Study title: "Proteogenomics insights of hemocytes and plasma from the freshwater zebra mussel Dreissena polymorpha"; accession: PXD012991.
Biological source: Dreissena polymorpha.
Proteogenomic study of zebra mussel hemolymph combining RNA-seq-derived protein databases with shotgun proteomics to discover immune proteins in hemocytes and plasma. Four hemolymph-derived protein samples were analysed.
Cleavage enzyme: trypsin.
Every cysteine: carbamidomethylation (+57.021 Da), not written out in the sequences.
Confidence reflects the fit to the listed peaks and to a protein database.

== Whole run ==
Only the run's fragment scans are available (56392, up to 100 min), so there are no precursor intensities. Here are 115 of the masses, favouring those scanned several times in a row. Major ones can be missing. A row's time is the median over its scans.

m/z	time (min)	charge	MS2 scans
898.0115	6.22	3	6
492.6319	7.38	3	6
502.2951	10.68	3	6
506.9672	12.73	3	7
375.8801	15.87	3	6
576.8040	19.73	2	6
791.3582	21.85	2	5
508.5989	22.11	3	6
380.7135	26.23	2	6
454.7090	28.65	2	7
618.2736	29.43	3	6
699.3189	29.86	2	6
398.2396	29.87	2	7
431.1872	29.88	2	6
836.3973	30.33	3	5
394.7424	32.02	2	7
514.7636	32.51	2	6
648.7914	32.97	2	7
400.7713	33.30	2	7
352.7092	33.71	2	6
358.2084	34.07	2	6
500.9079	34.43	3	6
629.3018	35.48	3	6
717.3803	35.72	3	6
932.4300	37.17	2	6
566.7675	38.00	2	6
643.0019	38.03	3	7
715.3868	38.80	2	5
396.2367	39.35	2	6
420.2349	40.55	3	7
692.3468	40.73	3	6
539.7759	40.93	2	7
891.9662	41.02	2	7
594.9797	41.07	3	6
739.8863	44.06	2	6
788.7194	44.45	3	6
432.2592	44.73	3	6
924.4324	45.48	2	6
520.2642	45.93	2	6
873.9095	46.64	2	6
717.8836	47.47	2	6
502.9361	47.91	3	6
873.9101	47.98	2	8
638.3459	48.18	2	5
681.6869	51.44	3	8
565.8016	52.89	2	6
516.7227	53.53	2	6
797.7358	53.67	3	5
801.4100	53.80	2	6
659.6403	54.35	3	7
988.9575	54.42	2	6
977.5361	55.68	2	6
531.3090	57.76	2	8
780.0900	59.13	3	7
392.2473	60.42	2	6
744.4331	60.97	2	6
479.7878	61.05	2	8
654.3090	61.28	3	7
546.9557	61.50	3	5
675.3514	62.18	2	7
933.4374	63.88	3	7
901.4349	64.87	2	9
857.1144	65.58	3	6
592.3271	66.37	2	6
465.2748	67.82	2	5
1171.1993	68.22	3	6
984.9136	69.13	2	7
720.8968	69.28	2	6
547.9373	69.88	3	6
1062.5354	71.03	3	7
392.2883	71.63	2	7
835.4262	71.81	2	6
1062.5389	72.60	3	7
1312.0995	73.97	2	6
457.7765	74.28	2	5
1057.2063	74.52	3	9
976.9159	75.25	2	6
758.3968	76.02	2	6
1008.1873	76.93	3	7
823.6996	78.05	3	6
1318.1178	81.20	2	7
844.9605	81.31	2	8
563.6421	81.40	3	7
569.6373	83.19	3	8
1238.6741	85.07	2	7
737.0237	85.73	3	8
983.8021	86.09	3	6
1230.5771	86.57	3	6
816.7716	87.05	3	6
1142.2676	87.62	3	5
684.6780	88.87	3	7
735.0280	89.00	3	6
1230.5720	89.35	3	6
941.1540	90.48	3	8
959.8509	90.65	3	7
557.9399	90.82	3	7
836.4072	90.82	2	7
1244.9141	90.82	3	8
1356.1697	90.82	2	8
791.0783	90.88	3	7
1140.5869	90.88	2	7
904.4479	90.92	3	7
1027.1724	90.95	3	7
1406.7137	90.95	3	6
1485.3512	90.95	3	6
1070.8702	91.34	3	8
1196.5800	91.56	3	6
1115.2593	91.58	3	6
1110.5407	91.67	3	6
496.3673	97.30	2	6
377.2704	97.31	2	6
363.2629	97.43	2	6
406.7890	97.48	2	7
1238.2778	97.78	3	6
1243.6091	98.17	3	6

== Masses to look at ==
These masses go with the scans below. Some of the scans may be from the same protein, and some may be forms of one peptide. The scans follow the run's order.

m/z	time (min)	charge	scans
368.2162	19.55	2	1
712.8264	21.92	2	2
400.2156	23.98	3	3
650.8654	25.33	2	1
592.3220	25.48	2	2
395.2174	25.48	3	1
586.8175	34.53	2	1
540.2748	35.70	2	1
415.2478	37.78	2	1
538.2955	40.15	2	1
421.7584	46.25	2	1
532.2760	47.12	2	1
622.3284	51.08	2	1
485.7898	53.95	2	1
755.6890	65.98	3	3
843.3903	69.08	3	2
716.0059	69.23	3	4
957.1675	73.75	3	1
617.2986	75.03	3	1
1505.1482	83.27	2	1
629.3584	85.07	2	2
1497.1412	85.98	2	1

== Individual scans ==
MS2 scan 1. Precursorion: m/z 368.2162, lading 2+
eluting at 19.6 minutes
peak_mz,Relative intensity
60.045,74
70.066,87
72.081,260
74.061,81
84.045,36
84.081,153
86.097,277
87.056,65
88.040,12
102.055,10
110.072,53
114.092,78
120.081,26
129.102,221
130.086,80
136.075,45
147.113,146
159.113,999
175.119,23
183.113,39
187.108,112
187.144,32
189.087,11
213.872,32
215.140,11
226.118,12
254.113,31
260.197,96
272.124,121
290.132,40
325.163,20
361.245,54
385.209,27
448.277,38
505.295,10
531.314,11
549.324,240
Assignments:
159.113	a2
86.097	imm(L/I)
72.081	imm(V)
549.324	y5
129.102	y1-H2O
84.081	imm(K-NH3)
147.113	y1
272.124	int TST-H2O
187.108	b2
260.197	y2
74.061	imm(T)
130.086	y1-NH3
60.045	a1
361.245	y3
290.132	int TST
448.277	y4
187.144	int TL-CO
189.087	int TS
215.140	int TL
531.314	y5-H2O
Matches:
1) SVTSTLK, probability 99%
From: Dolichyl-diphosphooligosaccharide--protein glycosyltransferase subunit 2 (DPMN_069810, A0A9D3YZQ2)

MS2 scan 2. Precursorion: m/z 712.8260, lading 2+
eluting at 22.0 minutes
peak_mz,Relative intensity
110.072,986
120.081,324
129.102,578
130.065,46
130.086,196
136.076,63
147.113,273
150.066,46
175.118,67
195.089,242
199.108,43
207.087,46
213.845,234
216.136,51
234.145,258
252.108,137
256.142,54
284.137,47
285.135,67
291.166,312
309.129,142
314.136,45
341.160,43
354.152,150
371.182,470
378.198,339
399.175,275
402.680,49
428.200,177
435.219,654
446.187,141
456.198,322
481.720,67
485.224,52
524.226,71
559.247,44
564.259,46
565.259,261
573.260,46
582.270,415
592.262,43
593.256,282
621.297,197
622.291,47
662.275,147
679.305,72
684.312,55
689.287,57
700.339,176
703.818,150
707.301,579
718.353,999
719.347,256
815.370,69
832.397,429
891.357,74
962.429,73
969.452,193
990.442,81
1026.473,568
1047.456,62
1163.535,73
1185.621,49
Assignments:
718.353	y7
110.072	imm(H)
435.219	y5
707.301	b7
129.102	y1-H2O
1026.473	y10
371.182	a4
832.397	y8
582.270	y11++
378.198	y4
120.081	imm(F)
456.198	b5
291.166	y3
593.256	b6
399.175	b4
147.113	y1
565.259	a6
234.145	y2
195.089	int HG
621.297	y6
130.086	y1-NH3
969.452	y9
700.339	y7-H2O
354.152	b7++
703.818	precursor-H2O++
309.129	int GHN
446.187	int HGHN
252.108	int HN
990.442	b9
1163.535	y11
679.305	a7
524.226	b10++
815.370	y8-NH3
285.135	int FH
1047.456	b10
689.287	b7-H2O
684.312	y13++
485.224	y9++
216.136	y2-H2O
402.680	b8++
284.137	int PW
573.260	y11-H2O++
341.160	int PWG
Matches:
1) GGFHGHNPWGSGSK, probability 99%
From: GH16 domain-containing protein (DPMN_188878, A0A9D4DRI8)

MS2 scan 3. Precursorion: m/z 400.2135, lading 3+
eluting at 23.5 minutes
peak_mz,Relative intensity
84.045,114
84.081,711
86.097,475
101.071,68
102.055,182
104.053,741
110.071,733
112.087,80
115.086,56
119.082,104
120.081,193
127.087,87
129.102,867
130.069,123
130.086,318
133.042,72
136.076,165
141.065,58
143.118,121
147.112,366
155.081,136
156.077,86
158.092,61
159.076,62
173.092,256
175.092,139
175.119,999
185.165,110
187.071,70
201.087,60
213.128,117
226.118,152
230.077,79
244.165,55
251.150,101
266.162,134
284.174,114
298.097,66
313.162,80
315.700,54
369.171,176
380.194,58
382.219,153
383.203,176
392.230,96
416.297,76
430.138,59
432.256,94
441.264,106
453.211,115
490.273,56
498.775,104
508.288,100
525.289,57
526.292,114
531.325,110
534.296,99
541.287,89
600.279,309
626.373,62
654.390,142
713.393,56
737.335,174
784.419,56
Assignments:
129.102	y1-H2O
104.053	imm(M)
110.071	imm(H)
84.081	imm(K-NH3)
86.097	imm(L/I)
147.112	y1
130.086	y1-NH3
102.055	imm(E)
654.390	y5
175.092	a2
266.162	y2-H2O
84.045	imm(E-H2O)
284.174	y2
526.292	y4
441.264	y8++
498.775	y9++
508.288	y4-H2O
534.296	y10++
432.256	y8-H2O++
230.077	int DGG
380.194	int ELH
525.289	y10-H2O++
490.273	y9-NH3++
Matches:
1) MADGGLKELHK, probability 99%
From: Uncharacterized protein (DPMN_116269, A0A9D4KMS4)

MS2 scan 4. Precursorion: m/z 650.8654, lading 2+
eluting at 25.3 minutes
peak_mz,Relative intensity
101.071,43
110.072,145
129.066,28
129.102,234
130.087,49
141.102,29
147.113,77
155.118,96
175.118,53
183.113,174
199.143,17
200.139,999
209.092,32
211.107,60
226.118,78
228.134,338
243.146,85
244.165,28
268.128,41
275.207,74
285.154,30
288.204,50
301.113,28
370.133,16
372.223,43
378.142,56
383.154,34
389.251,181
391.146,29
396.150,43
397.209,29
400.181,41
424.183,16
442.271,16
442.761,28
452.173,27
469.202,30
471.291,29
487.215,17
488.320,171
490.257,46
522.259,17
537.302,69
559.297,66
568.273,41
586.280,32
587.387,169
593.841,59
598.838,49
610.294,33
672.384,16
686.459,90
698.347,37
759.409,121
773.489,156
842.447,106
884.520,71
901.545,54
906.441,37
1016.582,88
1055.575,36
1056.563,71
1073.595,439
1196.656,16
Assignments:
200.139	a2
1073.595	y10
228.134	b2
129.102	y1-H2O
389.251	y3
488.320	y4
587.387	y5
773.489	y7
686.459	y6
1016.582	y9
243.146	int NK
147.113	y1
275.207	y2
884.520	y8-NH3
1056.563	y10-NH3
537.302	y10++
211.107	b2-NH3
593.841	y11++
901.545	y8
130.087	y1-NH3
101.071	imm(Q)
372.223	y3-NH3
400.181	b4
268.128	b3-NH3
1055.575	y10-H2O
383.154	b4-NH3
285.154	b3
471.291	y4-NH3
442.761	y8-NH3++
301.113	int GDQ
199.143	int VV
442.271	y8-H2O++
Matches:
1) NLGDQSVVVNKK, probability 99%
From: Dolichyl-diphosphooligosaccharide--protein glycosyltransferase subunit 2 (DPMN_069810, A0A9D3YZQ2)

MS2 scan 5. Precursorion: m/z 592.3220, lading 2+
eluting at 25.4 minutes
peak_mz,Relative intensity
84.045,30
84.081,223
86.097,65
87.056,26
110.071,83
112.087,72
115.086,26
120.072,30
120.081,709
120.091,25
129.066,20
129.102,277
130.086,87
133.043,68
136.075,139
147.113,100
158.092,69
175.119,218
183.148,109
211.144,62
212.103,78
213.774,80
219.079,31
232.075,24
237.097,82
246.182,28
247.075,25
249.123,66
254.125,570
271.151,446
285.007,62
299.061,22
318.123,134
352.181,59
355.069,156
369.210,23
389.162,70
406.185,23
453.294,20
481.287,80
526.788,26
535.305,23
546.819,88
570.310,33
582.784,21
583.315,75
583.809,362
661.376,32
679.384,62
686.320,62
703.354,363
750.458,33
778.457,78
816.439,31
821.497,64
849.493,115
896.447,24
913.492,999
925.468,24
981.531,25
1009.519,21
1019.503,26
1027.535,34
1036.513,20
Assignments:
913.492	y8
254.125	b2-NH3
271.151	b2
703.354	y6
583.809	precursor-NH3++
175.119	y1
318.123	y2-NH3
849.493	b8
183.148	int PL-CO
481.287	b4
778.457	b7
583.315	precursor-H2O++
112.087	imm(R-NH3)
389.162	y3-NH3
158.092	y1-NH3
133.043	imm(C(cam))
86.097	imm(L/I)
821.497	a8
679.384	b6
211.144	int PL
352.181	y6++
750.458	a7
661.376	b6-H2O
816.439	y7
87.056	a1
526.788	y9-NH3++
981.531	a9
232.075	int AC
369.210	int PTVA
406.185	y3
535.305	y9++
1009.519	b9
453.294	a4
Matches:
1) NRPLPTVACR, probability 99%
From: Uncharacterized protein (DPMN_108061, A0A9D4K816)

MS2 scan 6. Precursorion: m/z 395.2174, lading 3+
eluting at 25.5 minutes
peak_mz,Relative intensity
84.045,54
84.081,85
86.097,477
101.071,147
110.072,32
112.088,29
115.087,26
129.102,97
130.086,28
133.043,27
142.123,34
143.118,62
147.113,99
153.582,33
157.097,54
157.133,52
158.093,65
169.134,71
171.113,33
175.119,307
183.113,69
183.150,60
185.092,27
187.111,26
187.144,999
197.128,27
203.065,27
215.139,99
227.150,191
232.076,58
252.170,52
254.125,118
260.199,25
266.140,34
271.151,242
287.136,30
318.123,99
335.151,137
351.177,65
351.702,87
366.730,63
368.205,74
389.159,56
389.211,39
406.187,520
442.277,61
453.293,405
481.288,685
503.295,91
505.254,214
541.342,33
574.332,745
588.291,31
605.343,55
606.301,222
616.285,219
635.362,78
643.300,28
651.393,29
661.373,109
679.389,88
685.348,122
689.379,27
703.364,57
Same neutral mass as scan 5, in a different charge state and at about the same time. Shared peaks include scan 5's b2, b4, b6, y1, y3 and y6.
Assignments:
481.288	b4
406.187	y3
86.097	imm(L/I)
453.293	a4
175.119	y1
271.151	b2
606.301	y5
505.254	y4
335.151	y2
685.348	y6-H2O
254.125	b2-NH3
661.373	b6-H2O
318.123	y2-NH3
679.389	b6
368.205	b3
351.177	b3-NH3
158.093	y1-NH3
143.118	int VA-CO
232.076	int AC
703.364	y6
389.159	y3-NH3
389.211	precursor-H2O+++
171.113	int VA
588.291	y5-H2O
651.393	a6
112.088	imm(R-NH3)
133.043	imm(C(cam))
Matches:
1) NRPLPTVACR, probability 99%
From: Uncharacterized protein (DPMN_108061, A0A9D4K816)

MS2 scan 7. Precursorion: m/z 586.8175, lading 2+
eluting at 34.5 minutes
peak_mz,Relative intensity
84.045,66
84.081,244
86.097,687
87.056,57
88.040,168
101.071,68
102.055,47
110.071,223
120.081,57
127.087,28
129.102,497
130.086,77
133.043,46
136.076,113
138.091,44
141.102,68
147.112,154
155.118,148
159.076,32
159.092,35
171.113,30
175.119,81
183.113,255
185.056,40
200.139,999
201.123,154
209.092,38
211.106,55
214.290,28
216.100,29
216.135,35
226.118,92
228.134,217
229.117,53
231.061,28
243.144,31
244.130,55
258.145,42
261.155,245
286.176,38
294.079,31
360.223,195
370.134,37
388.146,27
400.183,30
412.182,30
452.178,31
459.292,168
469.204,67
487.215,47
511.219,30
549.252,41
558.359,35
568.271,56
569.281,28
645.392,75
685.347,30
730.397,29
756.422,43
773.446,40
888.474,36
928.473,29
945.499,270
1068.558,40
Relative to scan 4, the neutral mass is about 128.10 Da lighter. The peaks in common include scan 4's b2, b4 and y1. Moved by the same mass: scan 4's y3 to 261.155 (y2 here), y4 to 360.223 (y3 here), y5 to 459.292 (y4 here), y6 to 558.359 (y5 here), y7 to 645.392 (y6 here).
Assignments:
200.139	a2
86.097	imm(L/I)
129.102	y1-H2O
945.499	y9
261.155	y2
84.081	imm(K-NH3)
228.134	b2
360.223	y3
459.292	y4
88.040	imm(D)
147.112	y1
130.086	y1-NH3
645.392	y6
101.071	imm(Q)
84.045	imm(Q-NH3)
87.056	a1
211.106	b2-NH3
244.130	y2-NH3
756.422	y7-NH3
773.446	y7
286.176	int SVV
888.474	y8
558.359	y5
243.144	y2-H2O
511.219	b5-NH3
171.113	int LG
400.183	b4
928.473	y9-NH3
388.146	int GDQS
Matches:
1) NLGDQSVVVNK, probability 99%
From: Dolichyl-diphosphooligosaccharide--protein glycosyltransferase subunit 2 (DPMN_069810, A0A9D3YZQ2)

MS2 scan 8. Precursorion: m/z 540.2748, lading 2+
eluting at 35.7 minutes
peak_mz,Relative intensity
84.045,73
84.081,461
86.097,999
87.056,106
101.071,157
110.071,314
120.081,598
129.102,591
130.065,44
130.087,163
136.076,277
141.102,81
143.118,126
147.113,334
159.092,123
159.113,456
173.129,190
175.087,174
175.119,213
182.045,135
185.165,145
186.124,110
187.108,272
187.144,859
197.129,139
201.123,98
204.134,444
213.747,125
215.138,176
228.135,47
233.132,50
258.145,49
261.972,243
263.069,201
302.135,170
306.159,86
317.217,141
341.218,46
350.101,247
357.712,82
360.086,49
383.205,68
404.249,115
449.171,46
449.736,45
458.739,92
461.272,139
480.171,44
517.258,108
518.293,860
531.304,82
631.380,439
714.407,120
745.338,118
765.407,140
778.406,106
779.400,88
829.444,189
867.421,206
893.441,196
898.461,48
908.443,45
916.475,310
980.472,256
Assignments:
86.097	imm(L/I)
518.293	y6
129.102	y1-H2O
84.081	imm(K-NH3)
159.113	a2
204.134	y2
631.380	y7
147.113	y1
916.475	y10-CH4SO
187.108	b2
980.472	y10
350.101	int SDM(ox)
893.441	y9
829.444	y9-CH4SO
302.135	b3
130.087	y1-NH3
317.217	y3
461.272	y5
404.249	y4
186.124	y2-H2O
778.406	y8
258.145	int GSL
228.135	int LGG
449.171	b4
Matches:
1) VSDM(ox)LGGSLGK, probability 99%
From: Dolichyl-diphosphooligosaccharide--protein glycosyltransferase subunit 2 (DPMN_069810, A0A9D3YZQ2)

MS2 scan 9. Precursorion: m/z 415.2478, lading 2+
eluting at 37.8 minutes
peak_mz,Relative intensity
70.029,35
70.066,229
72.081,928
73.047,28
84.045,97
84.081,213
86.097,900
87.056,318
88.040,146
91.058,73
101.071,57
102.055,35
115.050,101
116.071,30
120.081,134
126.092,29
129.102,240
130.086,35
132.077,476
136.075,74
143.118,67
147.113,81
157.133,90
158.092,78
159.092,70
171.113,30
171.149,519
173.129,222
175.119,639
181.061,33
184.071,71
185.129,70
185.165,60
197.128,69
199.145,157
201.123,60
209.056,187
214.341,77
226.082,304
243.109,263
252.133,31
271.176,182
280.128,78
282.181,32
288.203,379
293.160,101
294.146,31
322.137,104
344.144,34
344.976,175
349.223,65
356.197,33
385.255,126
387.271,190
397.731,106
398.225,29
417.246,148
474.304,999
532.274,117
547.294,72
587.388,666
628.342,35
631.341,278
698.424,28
Assignments:
474.304	y4
72.081	imm(V)
86.097	imm(L/I)
587.388	y5
175.119	y1
288.203	y2
87.056	a1
226.082	b2-NH3
243.109	b2
173.129	int LS-CO
387.271	y3
271.176	y2-NH3
84.045	imm(Q-NH3)
158.092	y1-NH3
349.223	y6-H2O++
201.123	int LS
101.071	imm(Q)
356.197	b3
698.424	y6-NH3
Matches:
1) NQLSVLR, probability 99%
From: Disease resistance R13L4/SHOC-2-like LRR domain-containing protein (DPMN_009309, A0A9D4RZY1)

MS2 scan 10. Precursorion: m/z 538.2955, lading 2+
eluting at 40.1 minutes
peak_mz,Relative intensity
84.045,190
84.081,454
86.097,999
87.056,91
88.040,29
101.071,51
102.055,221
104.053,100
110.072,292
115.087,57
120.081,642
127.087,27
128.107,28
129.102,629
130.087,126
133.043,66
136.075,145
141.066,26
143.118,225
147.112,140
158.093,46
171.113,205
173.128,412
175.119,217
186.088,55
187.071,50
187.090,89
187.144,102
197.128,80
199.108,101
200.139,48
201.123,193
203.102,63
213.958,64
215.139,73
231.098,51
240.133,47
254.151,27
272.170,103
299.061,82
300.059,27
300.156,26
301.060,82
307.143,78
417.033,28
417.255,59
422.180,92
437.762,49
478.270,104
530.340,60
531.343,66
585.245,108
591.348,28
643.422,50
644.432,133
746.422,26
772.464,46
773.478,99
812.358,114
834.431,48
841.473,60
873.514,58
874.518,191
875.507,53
Assignments:
86.097	imm(L/I)
129.102	y1-H2O
84.081	imm(K-NH3)
143.118	a2
102.055	imm(E)
171.113	b2
84.045	imm(E-H2O)
147.112	y1
130.087	y1-NH3
478.270	y4
104.053	imm(M)
87.056	imm(N)
841.473	y8-CH4SO
834.431	y7
591.348	y5
Matches:
1) VAANEIAM(ox)IK, probability 99%
From: Acyl-CoA dehydrogenase (DPMN_187919, A0A9D4DPW6)

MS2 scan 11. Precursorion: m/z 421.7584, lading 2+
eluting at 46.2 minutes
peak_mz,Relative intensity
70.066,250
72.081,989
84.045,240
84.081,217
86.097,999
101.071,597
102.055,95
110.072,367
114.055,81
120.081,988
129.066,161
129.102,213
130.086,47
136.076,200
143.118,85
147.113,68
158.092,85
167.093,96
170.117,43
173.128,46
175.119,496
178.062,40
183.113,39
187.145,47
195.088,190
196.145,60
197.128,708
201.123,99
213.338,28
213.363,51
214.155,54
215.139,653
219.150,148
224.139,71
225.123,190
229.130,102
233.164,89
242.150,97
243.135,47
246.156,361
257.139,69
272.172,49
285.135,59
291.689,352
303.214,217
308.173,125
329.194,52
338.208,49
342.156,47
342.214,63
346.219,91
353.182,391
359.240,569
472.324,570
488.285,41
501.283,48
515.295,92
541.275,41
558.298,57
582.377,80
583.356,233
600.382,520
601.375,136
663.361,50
Assignments:
86.097	imm(L/I)
215.139	a2
101.071	imm(Q)
472.324	y4
359.240	y3
600.382	y5
175.119	y1
353.182	b3-H2O
246.156	y2
84.045	imm(E-H2O)
583.356	y5-NH3
225.123	b2-H2O
229.130	y2-NH3
102.055	a1
158.092	y1-NH3
342.214	y3-NH3
243.135	b2
Matches:
1) EIQILAR, probability 90%

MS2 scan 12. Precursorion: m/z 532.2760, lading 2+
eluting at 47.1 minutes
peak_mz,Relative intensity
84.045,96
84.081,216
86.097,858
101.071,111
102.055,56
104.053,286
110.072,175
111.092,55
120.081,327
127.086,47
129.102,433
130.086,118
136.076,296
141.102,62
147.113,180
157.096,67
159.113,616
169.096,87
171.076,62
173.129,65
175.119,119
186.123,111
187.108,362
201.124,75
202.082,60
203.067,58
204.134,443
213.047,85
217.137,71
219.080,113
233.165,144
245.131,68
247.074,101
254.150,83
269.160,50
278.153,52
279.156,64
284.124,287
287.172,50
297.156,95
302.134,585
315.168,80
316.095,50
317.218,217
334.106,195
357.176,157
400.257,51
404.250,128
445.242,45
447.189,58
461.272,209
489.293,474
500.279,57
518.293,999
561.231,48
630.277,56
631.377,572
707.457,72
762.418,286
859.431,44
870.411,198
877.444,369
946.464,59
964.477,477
Relative to scan 8, this peptide measures about 16.00 Da lighter. The peaks in common include that scan's b3, y1, y2, y3, y4, y5, y6 and y7. Moved by the same mass: scan 8's y8 to 762.418, y9 to 877.444, y10 to 964.477.
Assignments:
518.293	y6
86.097	imm(L/I)
159.113	a2
302.134	b3
631.377	y7
964.477	y10
204.134	y2
129.102	y1-H2O
877.444	y9
187.108	b2
284.124	b3-H2O
762.418	y8
104.053	imm(M)
317.218	y3
84.081	imm(K-NH3)
461.272	y5
334.106	int SDM
147.113	y1
404.250	y4
130.086	y1-NH3
219.080	int DM-CO
186.123	y2-H2O
247.074	int DM
169.096	b2-H2O
315.168	int LGGS
201.124	int SL
217.137	int ML-CO
245.131	int ML
173.129	int SL-CO
202.082	int GGS
946.464	y10-H2O
203.067	int SD
447.189	int SDML
500.279	y6-H2O
316.095	int SDM-H2O
859.431	y9-H2O
Matches:
1) VSDMLGGSLGK, probability 99%
From: Dolichyl-diphosphooligosaccharide--protein glycosyltransferase subunit 2 (DPMN_069810, A0A9D3YZQ2)

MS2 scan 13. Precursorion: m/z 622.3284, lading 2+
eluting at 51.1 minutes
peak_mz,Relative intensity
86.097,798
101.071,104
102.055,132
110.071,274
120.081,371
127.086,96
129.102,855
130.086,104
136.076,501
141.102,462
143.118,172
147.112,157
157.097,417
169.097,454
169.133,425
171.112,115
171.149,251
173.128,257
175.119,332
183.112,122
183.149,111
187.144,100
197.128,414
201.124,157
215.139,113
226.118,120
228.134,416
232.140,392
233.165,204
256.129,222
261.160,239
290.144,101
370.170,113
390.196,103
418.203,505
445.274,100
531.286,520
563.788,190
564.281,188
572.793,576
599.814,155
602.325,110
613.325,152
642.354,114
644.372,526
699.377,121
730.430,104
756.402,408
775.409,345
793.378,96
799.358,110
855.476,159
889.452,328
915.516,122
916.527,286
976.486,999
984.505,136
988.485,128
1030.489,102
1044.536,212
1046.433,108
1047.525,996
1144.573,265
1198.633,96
Assignments:
976.486	y9
1047.525	y10
86.097	imm(L/I)
572.793	y11++
644.372	y6
531.286	y5
418.203	y4
141.102	int PA-CO
169.097	int PA
169.133	a2
197.128	b2
232.140	y2
775.409	y7
175.119	y1
889.452	y8
1144.573	y11
256.129	int PAS
563.788	y11-H2O++
564.281	y11-NH3++
143.118	int LG-CO
613.325	precursor-H2O++
102.055	imm(E)
171.112	int LG
370.170	int PASN
1030.489	y10-NH3
Matches:
1) VPASNMLLGEGR, probability 99%
From: Acyl-CoA dehydrogenase (DPMN_187919, A0A9D4DPW6)
Looks chimeric with: LFEVGGPPATTR (2+), giving b2 261.160, y6 642.354, y7 699.377, y8 756.402, y10 984.505

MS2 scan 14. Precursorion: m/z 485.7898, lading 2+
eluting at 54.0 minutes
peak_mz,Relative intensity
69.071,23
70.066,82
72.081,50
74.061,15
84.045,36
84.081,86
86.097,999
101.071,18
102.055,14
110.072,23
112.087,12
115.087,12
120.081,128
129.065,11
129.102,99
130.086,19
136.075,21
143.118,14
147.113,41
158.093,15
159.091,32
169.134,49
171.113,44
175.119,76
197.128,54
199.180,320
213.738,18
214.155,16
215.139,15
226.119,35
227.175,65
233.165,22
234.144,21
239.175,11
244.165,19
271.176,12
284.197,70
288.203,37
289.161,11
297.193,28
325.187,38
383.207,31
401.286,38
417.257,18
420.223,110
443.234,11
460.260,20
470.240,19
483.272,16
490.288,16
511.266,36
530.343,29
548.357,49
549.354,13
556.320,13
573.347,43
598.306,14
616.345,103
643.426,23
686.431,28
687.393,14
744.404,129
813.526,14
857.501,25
Assignments:
86.097	imm(L/I)
199.180	a2
744.404	y7
420.223	y3
616.345	y5
129.102	y1-H2O
84.081	imm(K-NH3)
70.066	imm(P)
284.197	b3
227.175	b2
197.128	int PV
72.081	imm(V)
169.134	int PV-CO
171.113	int IG
147.113	y1
325.187	int GAPV
226.119	int GAP
159.091	imm(W)
383.207	int PVW
234.144	y2
470.240	int PVWS
130.086	y1-NH3
101.071	int GA-CO
143.118	int IG-CO
129.065	int GA
Matches:
1) IIGAPVWSK, probability 99%
From: Uncharacterized protein (DPMN_116269, A0A9D4KMS4)

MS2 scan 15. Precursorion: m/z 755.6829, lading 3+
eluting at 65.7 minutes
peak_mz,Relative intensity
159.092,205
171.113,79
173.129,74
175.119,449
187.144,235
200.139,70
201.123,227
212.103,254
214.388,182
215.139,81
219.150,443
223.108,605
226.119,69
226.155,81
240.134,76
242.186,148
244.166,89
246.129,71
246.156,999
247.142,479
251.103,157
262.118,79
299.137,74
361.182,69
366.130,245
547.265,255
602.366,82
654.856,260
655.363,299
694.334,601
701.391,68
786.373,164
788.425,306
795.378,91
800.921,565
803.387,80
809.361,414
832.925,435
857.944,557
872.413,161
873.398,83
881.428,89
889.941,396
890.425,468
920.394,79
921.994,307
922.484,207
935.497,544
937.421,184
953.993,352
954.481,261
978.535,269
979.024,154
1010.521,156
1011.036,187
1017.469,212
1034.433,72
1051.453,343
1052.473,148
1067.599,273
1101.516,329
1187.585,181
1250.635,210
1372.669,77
Assignments:
246.156	y2
694.334	y5
890.425	b7
175.119	y1
809.361	y6
1051.453	y8
1101.516	b9
547.265	y4
159.092	imm(W)
937.421	y7
786.373	b13++
872.413	b7-H2O
873.398	b7-NH3
226.155	b2
803.387	b6
920.394	y7-NH3
299.137	int NSP
1034.433	y8-NH3
361.182	y3
Matches:
1) KPYWNNSPNINQN(deam)FWDAR, probability 99%
From: GH16 domain-containing protein (DPMN_188878, A0A9D4DRI8)

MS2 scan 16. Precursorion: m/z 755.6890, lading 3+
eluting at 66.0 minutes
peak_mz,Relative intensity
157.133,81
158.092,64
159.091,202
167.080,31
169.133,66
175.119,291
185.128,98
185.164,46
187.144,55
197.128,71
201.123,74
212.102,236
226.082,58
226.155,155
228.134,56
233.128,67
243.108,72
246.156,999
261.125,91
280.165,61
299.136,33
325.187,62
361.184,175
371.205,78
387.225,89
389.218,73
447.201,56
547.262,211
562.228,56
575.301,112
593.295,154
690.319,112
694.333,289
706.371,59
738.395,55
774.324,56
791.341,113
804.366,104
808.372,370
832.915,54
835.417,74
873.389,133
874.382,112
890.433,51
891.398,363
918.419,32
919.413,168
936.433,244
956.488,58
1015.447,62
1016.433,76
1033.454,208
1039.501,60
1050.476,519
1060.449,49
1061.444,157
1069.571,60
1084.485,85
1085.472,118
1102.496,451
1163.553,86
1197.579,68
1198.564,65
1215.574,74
Same precursor as scan 15 and at about the same time. A modification may sit on another residue here, which would move the fragments between the two sites. The peaks in common include scan 15's b2, y1, y2, y3, y4 and y5.
Assignments:
246.156	y2
1050.476	y8
1102.496	b9
808.372	y6
891.398	b7
175.119	y1
694.333	y5
936.433	y7
212.102	int PN
547.262	y4
1033.454	y8-NH3
159.091	imm(W)
361.184	y3
919.413	y7-NH3
226.155	b2
873.389	b7-H2O
1085.472	b9-NH3
791.341	y6-NH3
874.382	b7-NH3
575.301	b4
690.319	b5
804.366	b6
261.125	int PY
1163.553	y9
1084.485	b9-H2O
371.205	b3-H2O
1215.574	b10
389.218	b3
243.108	int NQ
1197.579	b10-H2O
233.128	int PY-CO
1198.564	b10-NH3
158.092	y1-NH3
325.187	int PNI
447.201	int PYW
228.134	int NI
562.228	int PYWN(deam)
299.136	int NSP
918.419	y7-H2O
Matches:
1) KPYWN(deam)NSPNINQNFWDAR, probability 85%
2) KPYWNN(deam)SPNINQNFWDAR, probability 10%
The doubt is over which residue is modified.
From: GH16 domain-containing protein (DPMN_188878, A0A9D4DRI8)

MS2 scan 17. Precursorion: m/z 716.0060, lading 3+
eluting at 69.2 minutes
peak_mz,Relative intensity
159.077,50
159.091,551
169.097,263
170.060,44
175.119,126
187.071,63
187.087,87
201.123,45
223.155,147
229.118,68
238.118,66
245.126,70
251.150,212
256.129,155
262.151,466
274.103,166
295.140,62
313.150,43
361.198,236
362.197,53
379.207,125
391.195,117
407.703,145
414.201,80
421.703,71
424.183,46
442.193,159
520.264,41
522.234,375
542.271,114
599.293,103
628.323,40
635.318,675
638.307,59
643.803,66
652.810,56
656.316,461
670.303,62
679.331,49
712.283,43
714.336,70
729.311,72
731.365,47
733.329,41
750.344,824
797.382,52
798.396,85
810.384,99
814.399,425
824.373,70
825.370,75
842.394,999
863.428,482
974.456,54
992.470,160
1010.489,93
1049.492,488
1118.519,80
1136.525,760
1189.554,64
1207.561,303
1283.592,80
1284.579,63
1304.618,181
Assignments:
842.394	b7
750.344	y6
1136.525	y10
635.318	y5
159.091	imm(W)
1049.492	y9
863.428	y7
262.151	y2
656.316	b6
814.399	a7
522.234	y4
1207.561	y11
169.097	int PA
361.198	b3-H2O
251.150	b2
1304.618	y12
274.103	int SGE
992.470	y8
442.193	int PASGE
256.129	int PAS
223.155	a2
175.119	y1
379.207	b3
391.195	y3
542.271	b4
599.293	b5
1010.489	b9
1283.592	b12
1118.519	y10-H2O
825.370	b7-NH3
421.703	b7++
245.126	y2-NH3
229.118	int ID
238.118	int PAS-H2O
643.803	y12-H2O++
1189.554	y11-H2O
187.071	int GE
638.307	b6-H2O
652.810	y12++
974.456	y8-H2O
159.077	int AS
201.123	int ID-CO
313.150	int PASG
628.323	a6
Matches:
1) HLQYGGWPASGEIDIMESR, probability 99%
From: GH16 domain-containing protein (DPMN_188878, A0A9D4DRI8)

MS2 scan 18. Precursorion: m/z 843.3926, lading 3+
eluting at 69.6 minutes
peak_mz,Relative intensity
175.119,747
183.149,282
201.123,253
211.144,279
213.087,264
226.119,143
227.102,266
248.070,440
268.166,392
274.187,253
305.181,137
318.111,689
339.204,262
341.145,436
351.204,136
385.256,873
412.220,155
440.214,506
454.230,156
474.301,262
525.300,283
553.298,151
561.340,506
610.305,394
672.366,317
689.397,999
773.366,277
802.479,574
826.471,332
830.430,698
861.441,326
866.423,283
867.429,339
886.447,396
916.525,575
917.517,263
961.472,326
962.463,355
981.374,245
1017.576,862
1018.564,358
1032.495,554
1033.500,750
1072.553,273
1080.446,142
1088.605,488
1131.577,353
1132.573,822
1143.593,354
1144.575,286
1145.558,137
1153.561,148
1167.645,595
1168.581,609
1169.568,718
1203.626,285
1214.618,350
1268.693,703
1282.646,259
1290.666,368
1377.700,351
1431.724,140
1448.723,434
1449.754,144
Assignments:
689.397	y6
1017.576	y9
175.119	y1
916.525	y8
802.479	y7
561.340	y5
1088.605	y10
248.070	b2
1448.723	y14
268.166	int PAV
1290.666	y12
1377.700	y13
672.366	y6-NH3
1203.626	y11
474.301	y4
339.204	int PAVA
274.187	y2
981.374	b9
1080.446	b10
1431.724	y14-NH3
Matches:
1) SCFGMTEPAVASSDATNIQSSIVR, probability 90%
From: Acyl-CoA dehydrogenase (DPMN_187919, A0A9D4DPW6)

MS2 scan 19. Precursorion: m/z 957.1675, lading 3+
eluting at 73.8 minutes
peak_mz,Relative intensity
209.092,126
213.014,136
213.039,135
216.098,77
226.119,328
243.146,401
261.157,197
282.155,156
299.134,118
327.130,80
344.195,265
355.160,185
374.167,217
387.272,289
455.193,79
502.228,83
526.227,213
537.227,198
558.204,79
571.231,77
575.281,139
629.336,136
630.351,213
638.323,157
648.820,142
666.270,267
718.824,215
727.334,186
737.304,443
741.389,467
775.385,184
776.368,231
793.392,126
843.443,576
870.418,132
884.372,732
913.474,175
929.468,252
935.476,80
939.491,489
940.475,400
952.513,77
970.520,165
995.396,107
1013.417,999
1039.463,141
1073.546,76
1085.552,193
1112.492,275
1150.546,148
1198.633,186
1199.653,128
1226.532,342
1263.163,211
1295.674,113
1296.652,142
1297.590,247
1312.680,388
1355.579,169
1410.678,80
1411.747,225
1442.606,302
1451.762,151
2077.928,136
Assignments:
243.146	b2
940.475	b8-H2O
1312.680	y11
226.119	b2-NH3
344.195	b3
1411.747	y12
1263.163	y23++
261.157	y2
1085.552	y9
1198.633	y10
355.160	int PQE
970.520	y8
629.336	y5
1295.674	y11-NH3
502.228	int PQEF
327.130	int PDN
952.513	y8-H2O
Matches:
1) NKTPQEFLGANSGLVNLDELVRPDNK via the M+1 peak, probability 90%
From: ENTH domain-containing protein (DPMN_181808, A0A9D4I4R8)

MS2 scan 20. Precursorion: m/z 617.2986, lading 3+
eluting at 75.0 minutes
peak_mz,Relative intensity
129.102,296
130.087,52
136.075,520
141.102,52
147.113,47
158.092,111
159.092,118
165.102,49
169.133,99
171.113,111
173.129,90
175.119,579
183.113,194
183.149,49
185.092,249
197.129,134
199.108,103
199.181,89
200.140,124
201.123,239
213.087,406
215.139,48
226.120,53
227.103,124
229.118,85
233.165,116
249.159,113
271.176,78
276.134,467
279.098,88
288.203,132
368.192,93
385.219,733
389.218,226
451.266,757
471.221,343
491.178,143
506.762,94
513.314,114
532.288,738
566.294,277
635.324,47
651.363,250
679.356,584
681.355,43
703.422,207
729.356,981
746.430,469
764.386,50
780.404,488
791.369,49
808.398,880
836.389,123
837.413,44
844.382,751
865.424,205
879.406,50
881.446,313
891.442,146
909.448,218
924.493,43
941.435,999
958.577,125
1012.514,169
Assignments:
941.435	y7
729.356	y5
808.398	b6
451.266	y3
844.382	y6
532.288	b4
385.219	b3
679.356	b5
175.119	y1
136.075	imm(Y)
780.404	a6
213.087	int PD
471.221	y7++
881.446	a7
566.294	y4
651.363	a5
185.092	int PD-CO
201.123	int LD-CO
909.448	b7
891.442	b7-H2O
491.178	int PDYD
288.203	y2
158.092	y1-NH3
171.113	int TP-CO
199.108	int TP
368.192	b3-NH3
279.098	int DY
229.118	int LD
271.176	y2-NH3
791.369	b6-NH3
Matches:
1) RLDFFETPDYDYLR, probability 99%
From: non-specific serine/threonine protein kinase (DPMN_114453, A0A9D4KJD4)

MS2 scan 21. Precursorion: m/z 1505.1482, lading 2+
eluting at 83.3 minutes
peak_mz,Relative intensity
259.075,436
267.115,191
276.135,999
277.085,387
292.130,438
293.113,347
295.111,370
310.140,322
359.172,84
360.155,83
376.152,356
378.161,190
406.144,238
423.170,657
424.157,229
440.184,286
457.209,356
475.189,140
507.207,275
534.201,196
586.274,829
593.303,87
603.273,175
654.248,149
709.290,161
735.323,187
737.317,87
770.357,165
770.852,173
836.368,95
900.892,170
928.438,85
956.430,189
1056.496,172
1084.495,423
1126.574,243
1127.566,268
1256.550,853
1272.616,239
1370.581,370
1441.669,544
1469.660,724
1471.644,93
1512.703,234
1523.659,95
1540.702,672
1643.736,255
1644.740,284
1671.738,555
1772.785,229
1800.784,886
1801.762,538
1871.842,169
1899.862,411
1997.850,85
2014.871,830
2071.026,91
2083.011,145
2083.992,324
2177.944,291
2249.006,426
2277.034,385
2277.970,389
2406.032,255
Assignments:
276.135	int FQ
1800.784	b15
1256.550	b10
2014.871	b17
586.274	b4
1469.660	b12
1540.702	b13
423.170	int M(ox)FQ
1671.738	b14
1441.669	a12
292.130	y2-H2O
259.075	int EM(ox)-H2O
2249.006	a19
1084.495	b8
1899.862	b16
277.085	int EM(ox)
2277.034	b19
295.111	int M(ox)F
1370.581	b11
376.152	int VEM(ox)
457.209	y3
293.113	y2-NH3
310.140	y2
2177.944	b18
440.184	y3-NH3
1644.740	a14 isotope
507.207	int EVDY
1643.736	a14
2406.032	b20
406.144	int EM(ox)F-H2O
1512.703	a13
1772.785	a15
424.157	int EM(ox)F
267.115	int M(ox)F-CO
956.430	b7
735.323	b12++
770.852	b13++
1056.496	a8
900.892	b15++
1871.842	a16
770.357	b6
475.189	int MEVD
836.368	b14++
1523.659	b13-NH3
1997.850	b17-NH3
928.438	a7
Matches:
1) NEWRPSWQGDNVAMEVDYVEM(ox)FQY, probability 99%
From: GH16 domain-containing protein (DPMN_188878, A0A9D4DRI8)

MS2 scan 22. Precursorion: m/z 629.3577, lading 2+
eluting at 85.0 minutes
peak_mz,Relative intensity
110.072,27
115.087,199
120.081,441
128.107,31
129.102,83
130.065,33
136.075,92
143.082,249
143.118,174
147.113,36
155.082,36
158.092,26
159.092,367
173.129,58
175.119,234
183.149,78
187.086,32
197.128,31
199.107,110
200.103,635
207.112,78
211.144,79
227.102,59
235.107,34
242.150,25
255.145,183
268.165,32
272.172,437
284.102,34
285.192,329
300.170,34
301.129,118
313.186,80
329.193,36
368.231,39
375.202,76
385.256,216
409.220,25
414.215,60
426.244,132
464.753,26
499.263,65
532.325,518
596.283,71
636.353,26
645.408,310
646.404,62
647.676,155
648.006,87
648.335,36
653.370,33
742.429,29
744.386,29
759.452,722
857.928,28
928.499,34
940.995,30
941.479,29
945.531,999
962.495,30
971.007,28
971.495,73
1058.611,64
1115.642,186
Assignments:
945.531	y7
759.452	y6
200.103	b3
532.325	y4
120.081	imm(F)
272.172	y2
159.092	imm(W)
285.192	a4
645.408	y5
143.082	b2
175.119	y1
385.256	y3
115.087	a2
1115.642	y9
255.145	y2-NH3
301.129	int WN
313.186	b4
211.144	int LP
183.149	int LP-CO
375.202	int NLF
596.283	b6-NH3
499.263	b5
1058.611	y8
414.215	int LWN
368.231	y3-NH3
300.170	int LW
928.499	y7-NH3
742.429	y6-NH3
464.753	y7-NH3++
158.092	y1-NH3
242.150	int AGL
Matches:
1) AAGLWNLFLPR, probability 99%
From: Acyl-CoA dehydrogenase (DPMN_187919, A0A9D4DPW6)

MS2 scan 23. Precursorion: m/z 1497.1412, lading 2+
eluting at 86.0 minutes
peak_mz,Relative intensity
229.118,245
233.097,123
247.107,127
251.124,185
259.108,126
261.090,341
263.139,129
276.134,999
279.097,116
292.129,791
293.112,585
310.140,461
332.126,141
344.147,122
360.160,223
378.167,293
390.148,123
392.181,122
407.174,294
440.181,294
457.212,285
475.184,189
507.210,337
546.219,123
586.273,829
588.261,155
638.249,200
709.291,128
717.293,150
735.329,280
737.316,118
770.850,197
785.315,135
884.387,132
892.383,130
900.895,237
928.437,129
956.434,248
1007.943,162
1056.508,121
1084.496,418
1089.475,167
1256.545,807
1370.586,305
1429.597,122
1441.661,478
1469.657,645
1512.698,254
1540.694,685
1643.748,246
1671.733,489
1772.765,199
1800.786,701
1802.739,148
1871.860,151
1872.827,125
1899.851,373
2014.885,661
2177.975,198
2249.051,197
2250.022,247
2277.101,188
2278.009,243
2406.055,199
Relative to scan 21, the neutral mass is about 16.01 Da lighter. Shared peaks include that scan's b14, b15, b15++, b16, b17, b20, y2 and y3.
Assignments:
276.134	int FQ
586.273	b4
1256.545	b10
292.129	y2-H2O
1800.786	b15
1540.694	b13
2014.885	b17
1469.657	b12
293.112	y2-NH3
1671.733	b14
1441.661	a12
310.140	y2
1084.496	b8
1899.851	b16
261.090	int ME
507.210	int EVDY
1370.586	b11
440.181	y3-NH3
407.174	int MFQ
378.167	int VDY
457.212	y3
735.329	b12++
1512.698	a13
956.434	b7
1643.748	a14
229.118	int EV
900.895	b15++
360.160	int MEV
2406.055	b20
770.850	b13++
475.184	int MEVD
1089.475	b18++
1007.943	b17++
1871.860	a16
717.293	y5
332.126	int AME
892.383	b15-NH3++
263.139	int YV
233.097	int ME-CO
392.181	int YVE
344.147	int EVD
1056.508	a8
279.097	int DY
Matches:
1) NEWRPSWQGDNVAMEVDYVEMFQY, probability 99%
From: GH16 domain-containing protein (DPMN_188878, A0A9D4DRI8)

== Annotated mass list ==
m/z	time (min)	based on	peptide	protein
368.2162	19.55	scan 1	SVTSTLK	Dolichyl-diphosphooligosaccharide--protein glycosyltransferase subunit 2 (A0A9D3YZQ2)
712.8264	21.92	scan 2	GGFHGHNPWGSGSK	GH16 domain-containing protein (A0A9D4DRI8)
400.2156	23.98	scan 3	MADGGLKELHK	Uncharacterized protein (A0A9D4KMS4)
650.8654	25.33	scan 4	NLGDQSVVVNKK	Dolichyl-diphosphooligosaccharide--protein glycosyltransferase subunit 2 (A0A9D3YZQ2)
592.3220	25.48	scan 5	NRPLPTVACR	Uncharacterized protein (A0A9D4K816)
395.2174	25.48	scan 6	NRPLPTVACR	Uncharacterized protein (A0A9D4K816)
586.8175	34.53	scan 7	NLGDQSVVVNK	Dolichyl-diphosphooligosaccharide--protein glycosyltransferase subunit 2 (A0A9D3YZQ2)
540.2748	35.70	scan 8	VSDM(ox)LGGSLGK	Dolichyl-diphosphooligosaccharide--protein glycosyltransferase subunit 2 (A0A9D3YZQ2)
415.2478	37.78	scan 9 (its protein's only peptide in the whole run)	NQLSVLR	Disease resistance R13L4/SHOC-2-like LRR domain-containing protein (A0A9D4RZY1) (rests on one peptide)
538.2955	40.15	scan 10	VAANEIAM(ox)IK	Acyl-CoA dehydrogenase (A0A9D4DPW6)
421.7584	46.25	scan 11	EIQILAR	-
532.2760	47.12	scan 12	VSDMLGGSLGK	Dolichyl-diphosphooligosaccharide--protein glycosyltransferase subunit 2 (A0A9D3YZQ2)
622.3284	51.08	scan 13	VPASNMLLGEGR	Acyl-CoA dehydrogenase (A0A9D4DPW6)
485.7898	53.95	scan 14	IIGAPVWSK	Uncharacterized protein (A0A9D4KMS4)
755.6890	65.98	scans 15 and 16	KPYWNNSPNINQN(deam)FWDAR	GH16 domain-containing protein (A0A9D4DRI8)
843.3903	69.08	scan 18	SCFGMTEPAVASSDATNIQSSIVR	Acyl-CoA dehydrogenase (A0A9D4DPW6)
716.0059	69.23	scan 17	HLQYGGWPASGEIDIMESR	GH16 domain-containing protein (A0A9D4DRI8)
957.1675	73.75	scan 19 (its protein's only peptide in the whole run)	NKTPQEFLGANSGLVNLDELVRPDNK via the M+1 peak	ENTH domain-containing protein (A0A9D4I4R8) (rests on one peptide)
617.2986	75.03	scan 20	RLDFFETPDYDYLR	non-specific serine/threonine protein kinase (A0A9D4KJD4)
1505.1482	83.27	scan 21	NEWRPSWQGDNVAMEVDYVEM(ox)FQY	GH16 domain-containing protein (A0A9D4DRI8)
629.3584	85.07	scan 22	AAGLWNLFLPR	Acyl-CoA dehydrogenase (A0A9D4DPW6)
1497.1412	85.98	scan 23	NEWRPSWQGDNVAMEVDYVEMFQY	GH16 domain-containing protein (A0A9D4DRI8)

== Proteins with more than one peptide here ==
- Scans 1, 4, 7, 8 and 12: 4 peptides of Dolichyl-diphosphooligosaccharide--protein glycosyltransferase subunit 2 (DPMN_069810, A0A9D3YZQ2). These scans cover residues 73-79, 289-299 and 309-320 of its 501 residues.
- Scans 2, 15, 16, 17, 21 and 23: 4 peptides of GH16 domain-containing protein (DPMN_188878, A0A9D4DRI8). These scans cover residues 284-302, 386-399 and 432-473 of its 473 residues.
- Scans 3 and 14: 2 peptides of Uncharacterized protein (DPMN_116269, A0A9D4KMS4). These scans cover residues 1-11 and 33-41 of its 153 residues.
- Scans 10, 13, 18 and 22: 4 peptides of Acyl-CoA dehydrogenase (DPMN_187919, A0A9D4DPW6). These scans cover residues 65-75, 145-168, 249-260 and 343-352 of its 416 residues.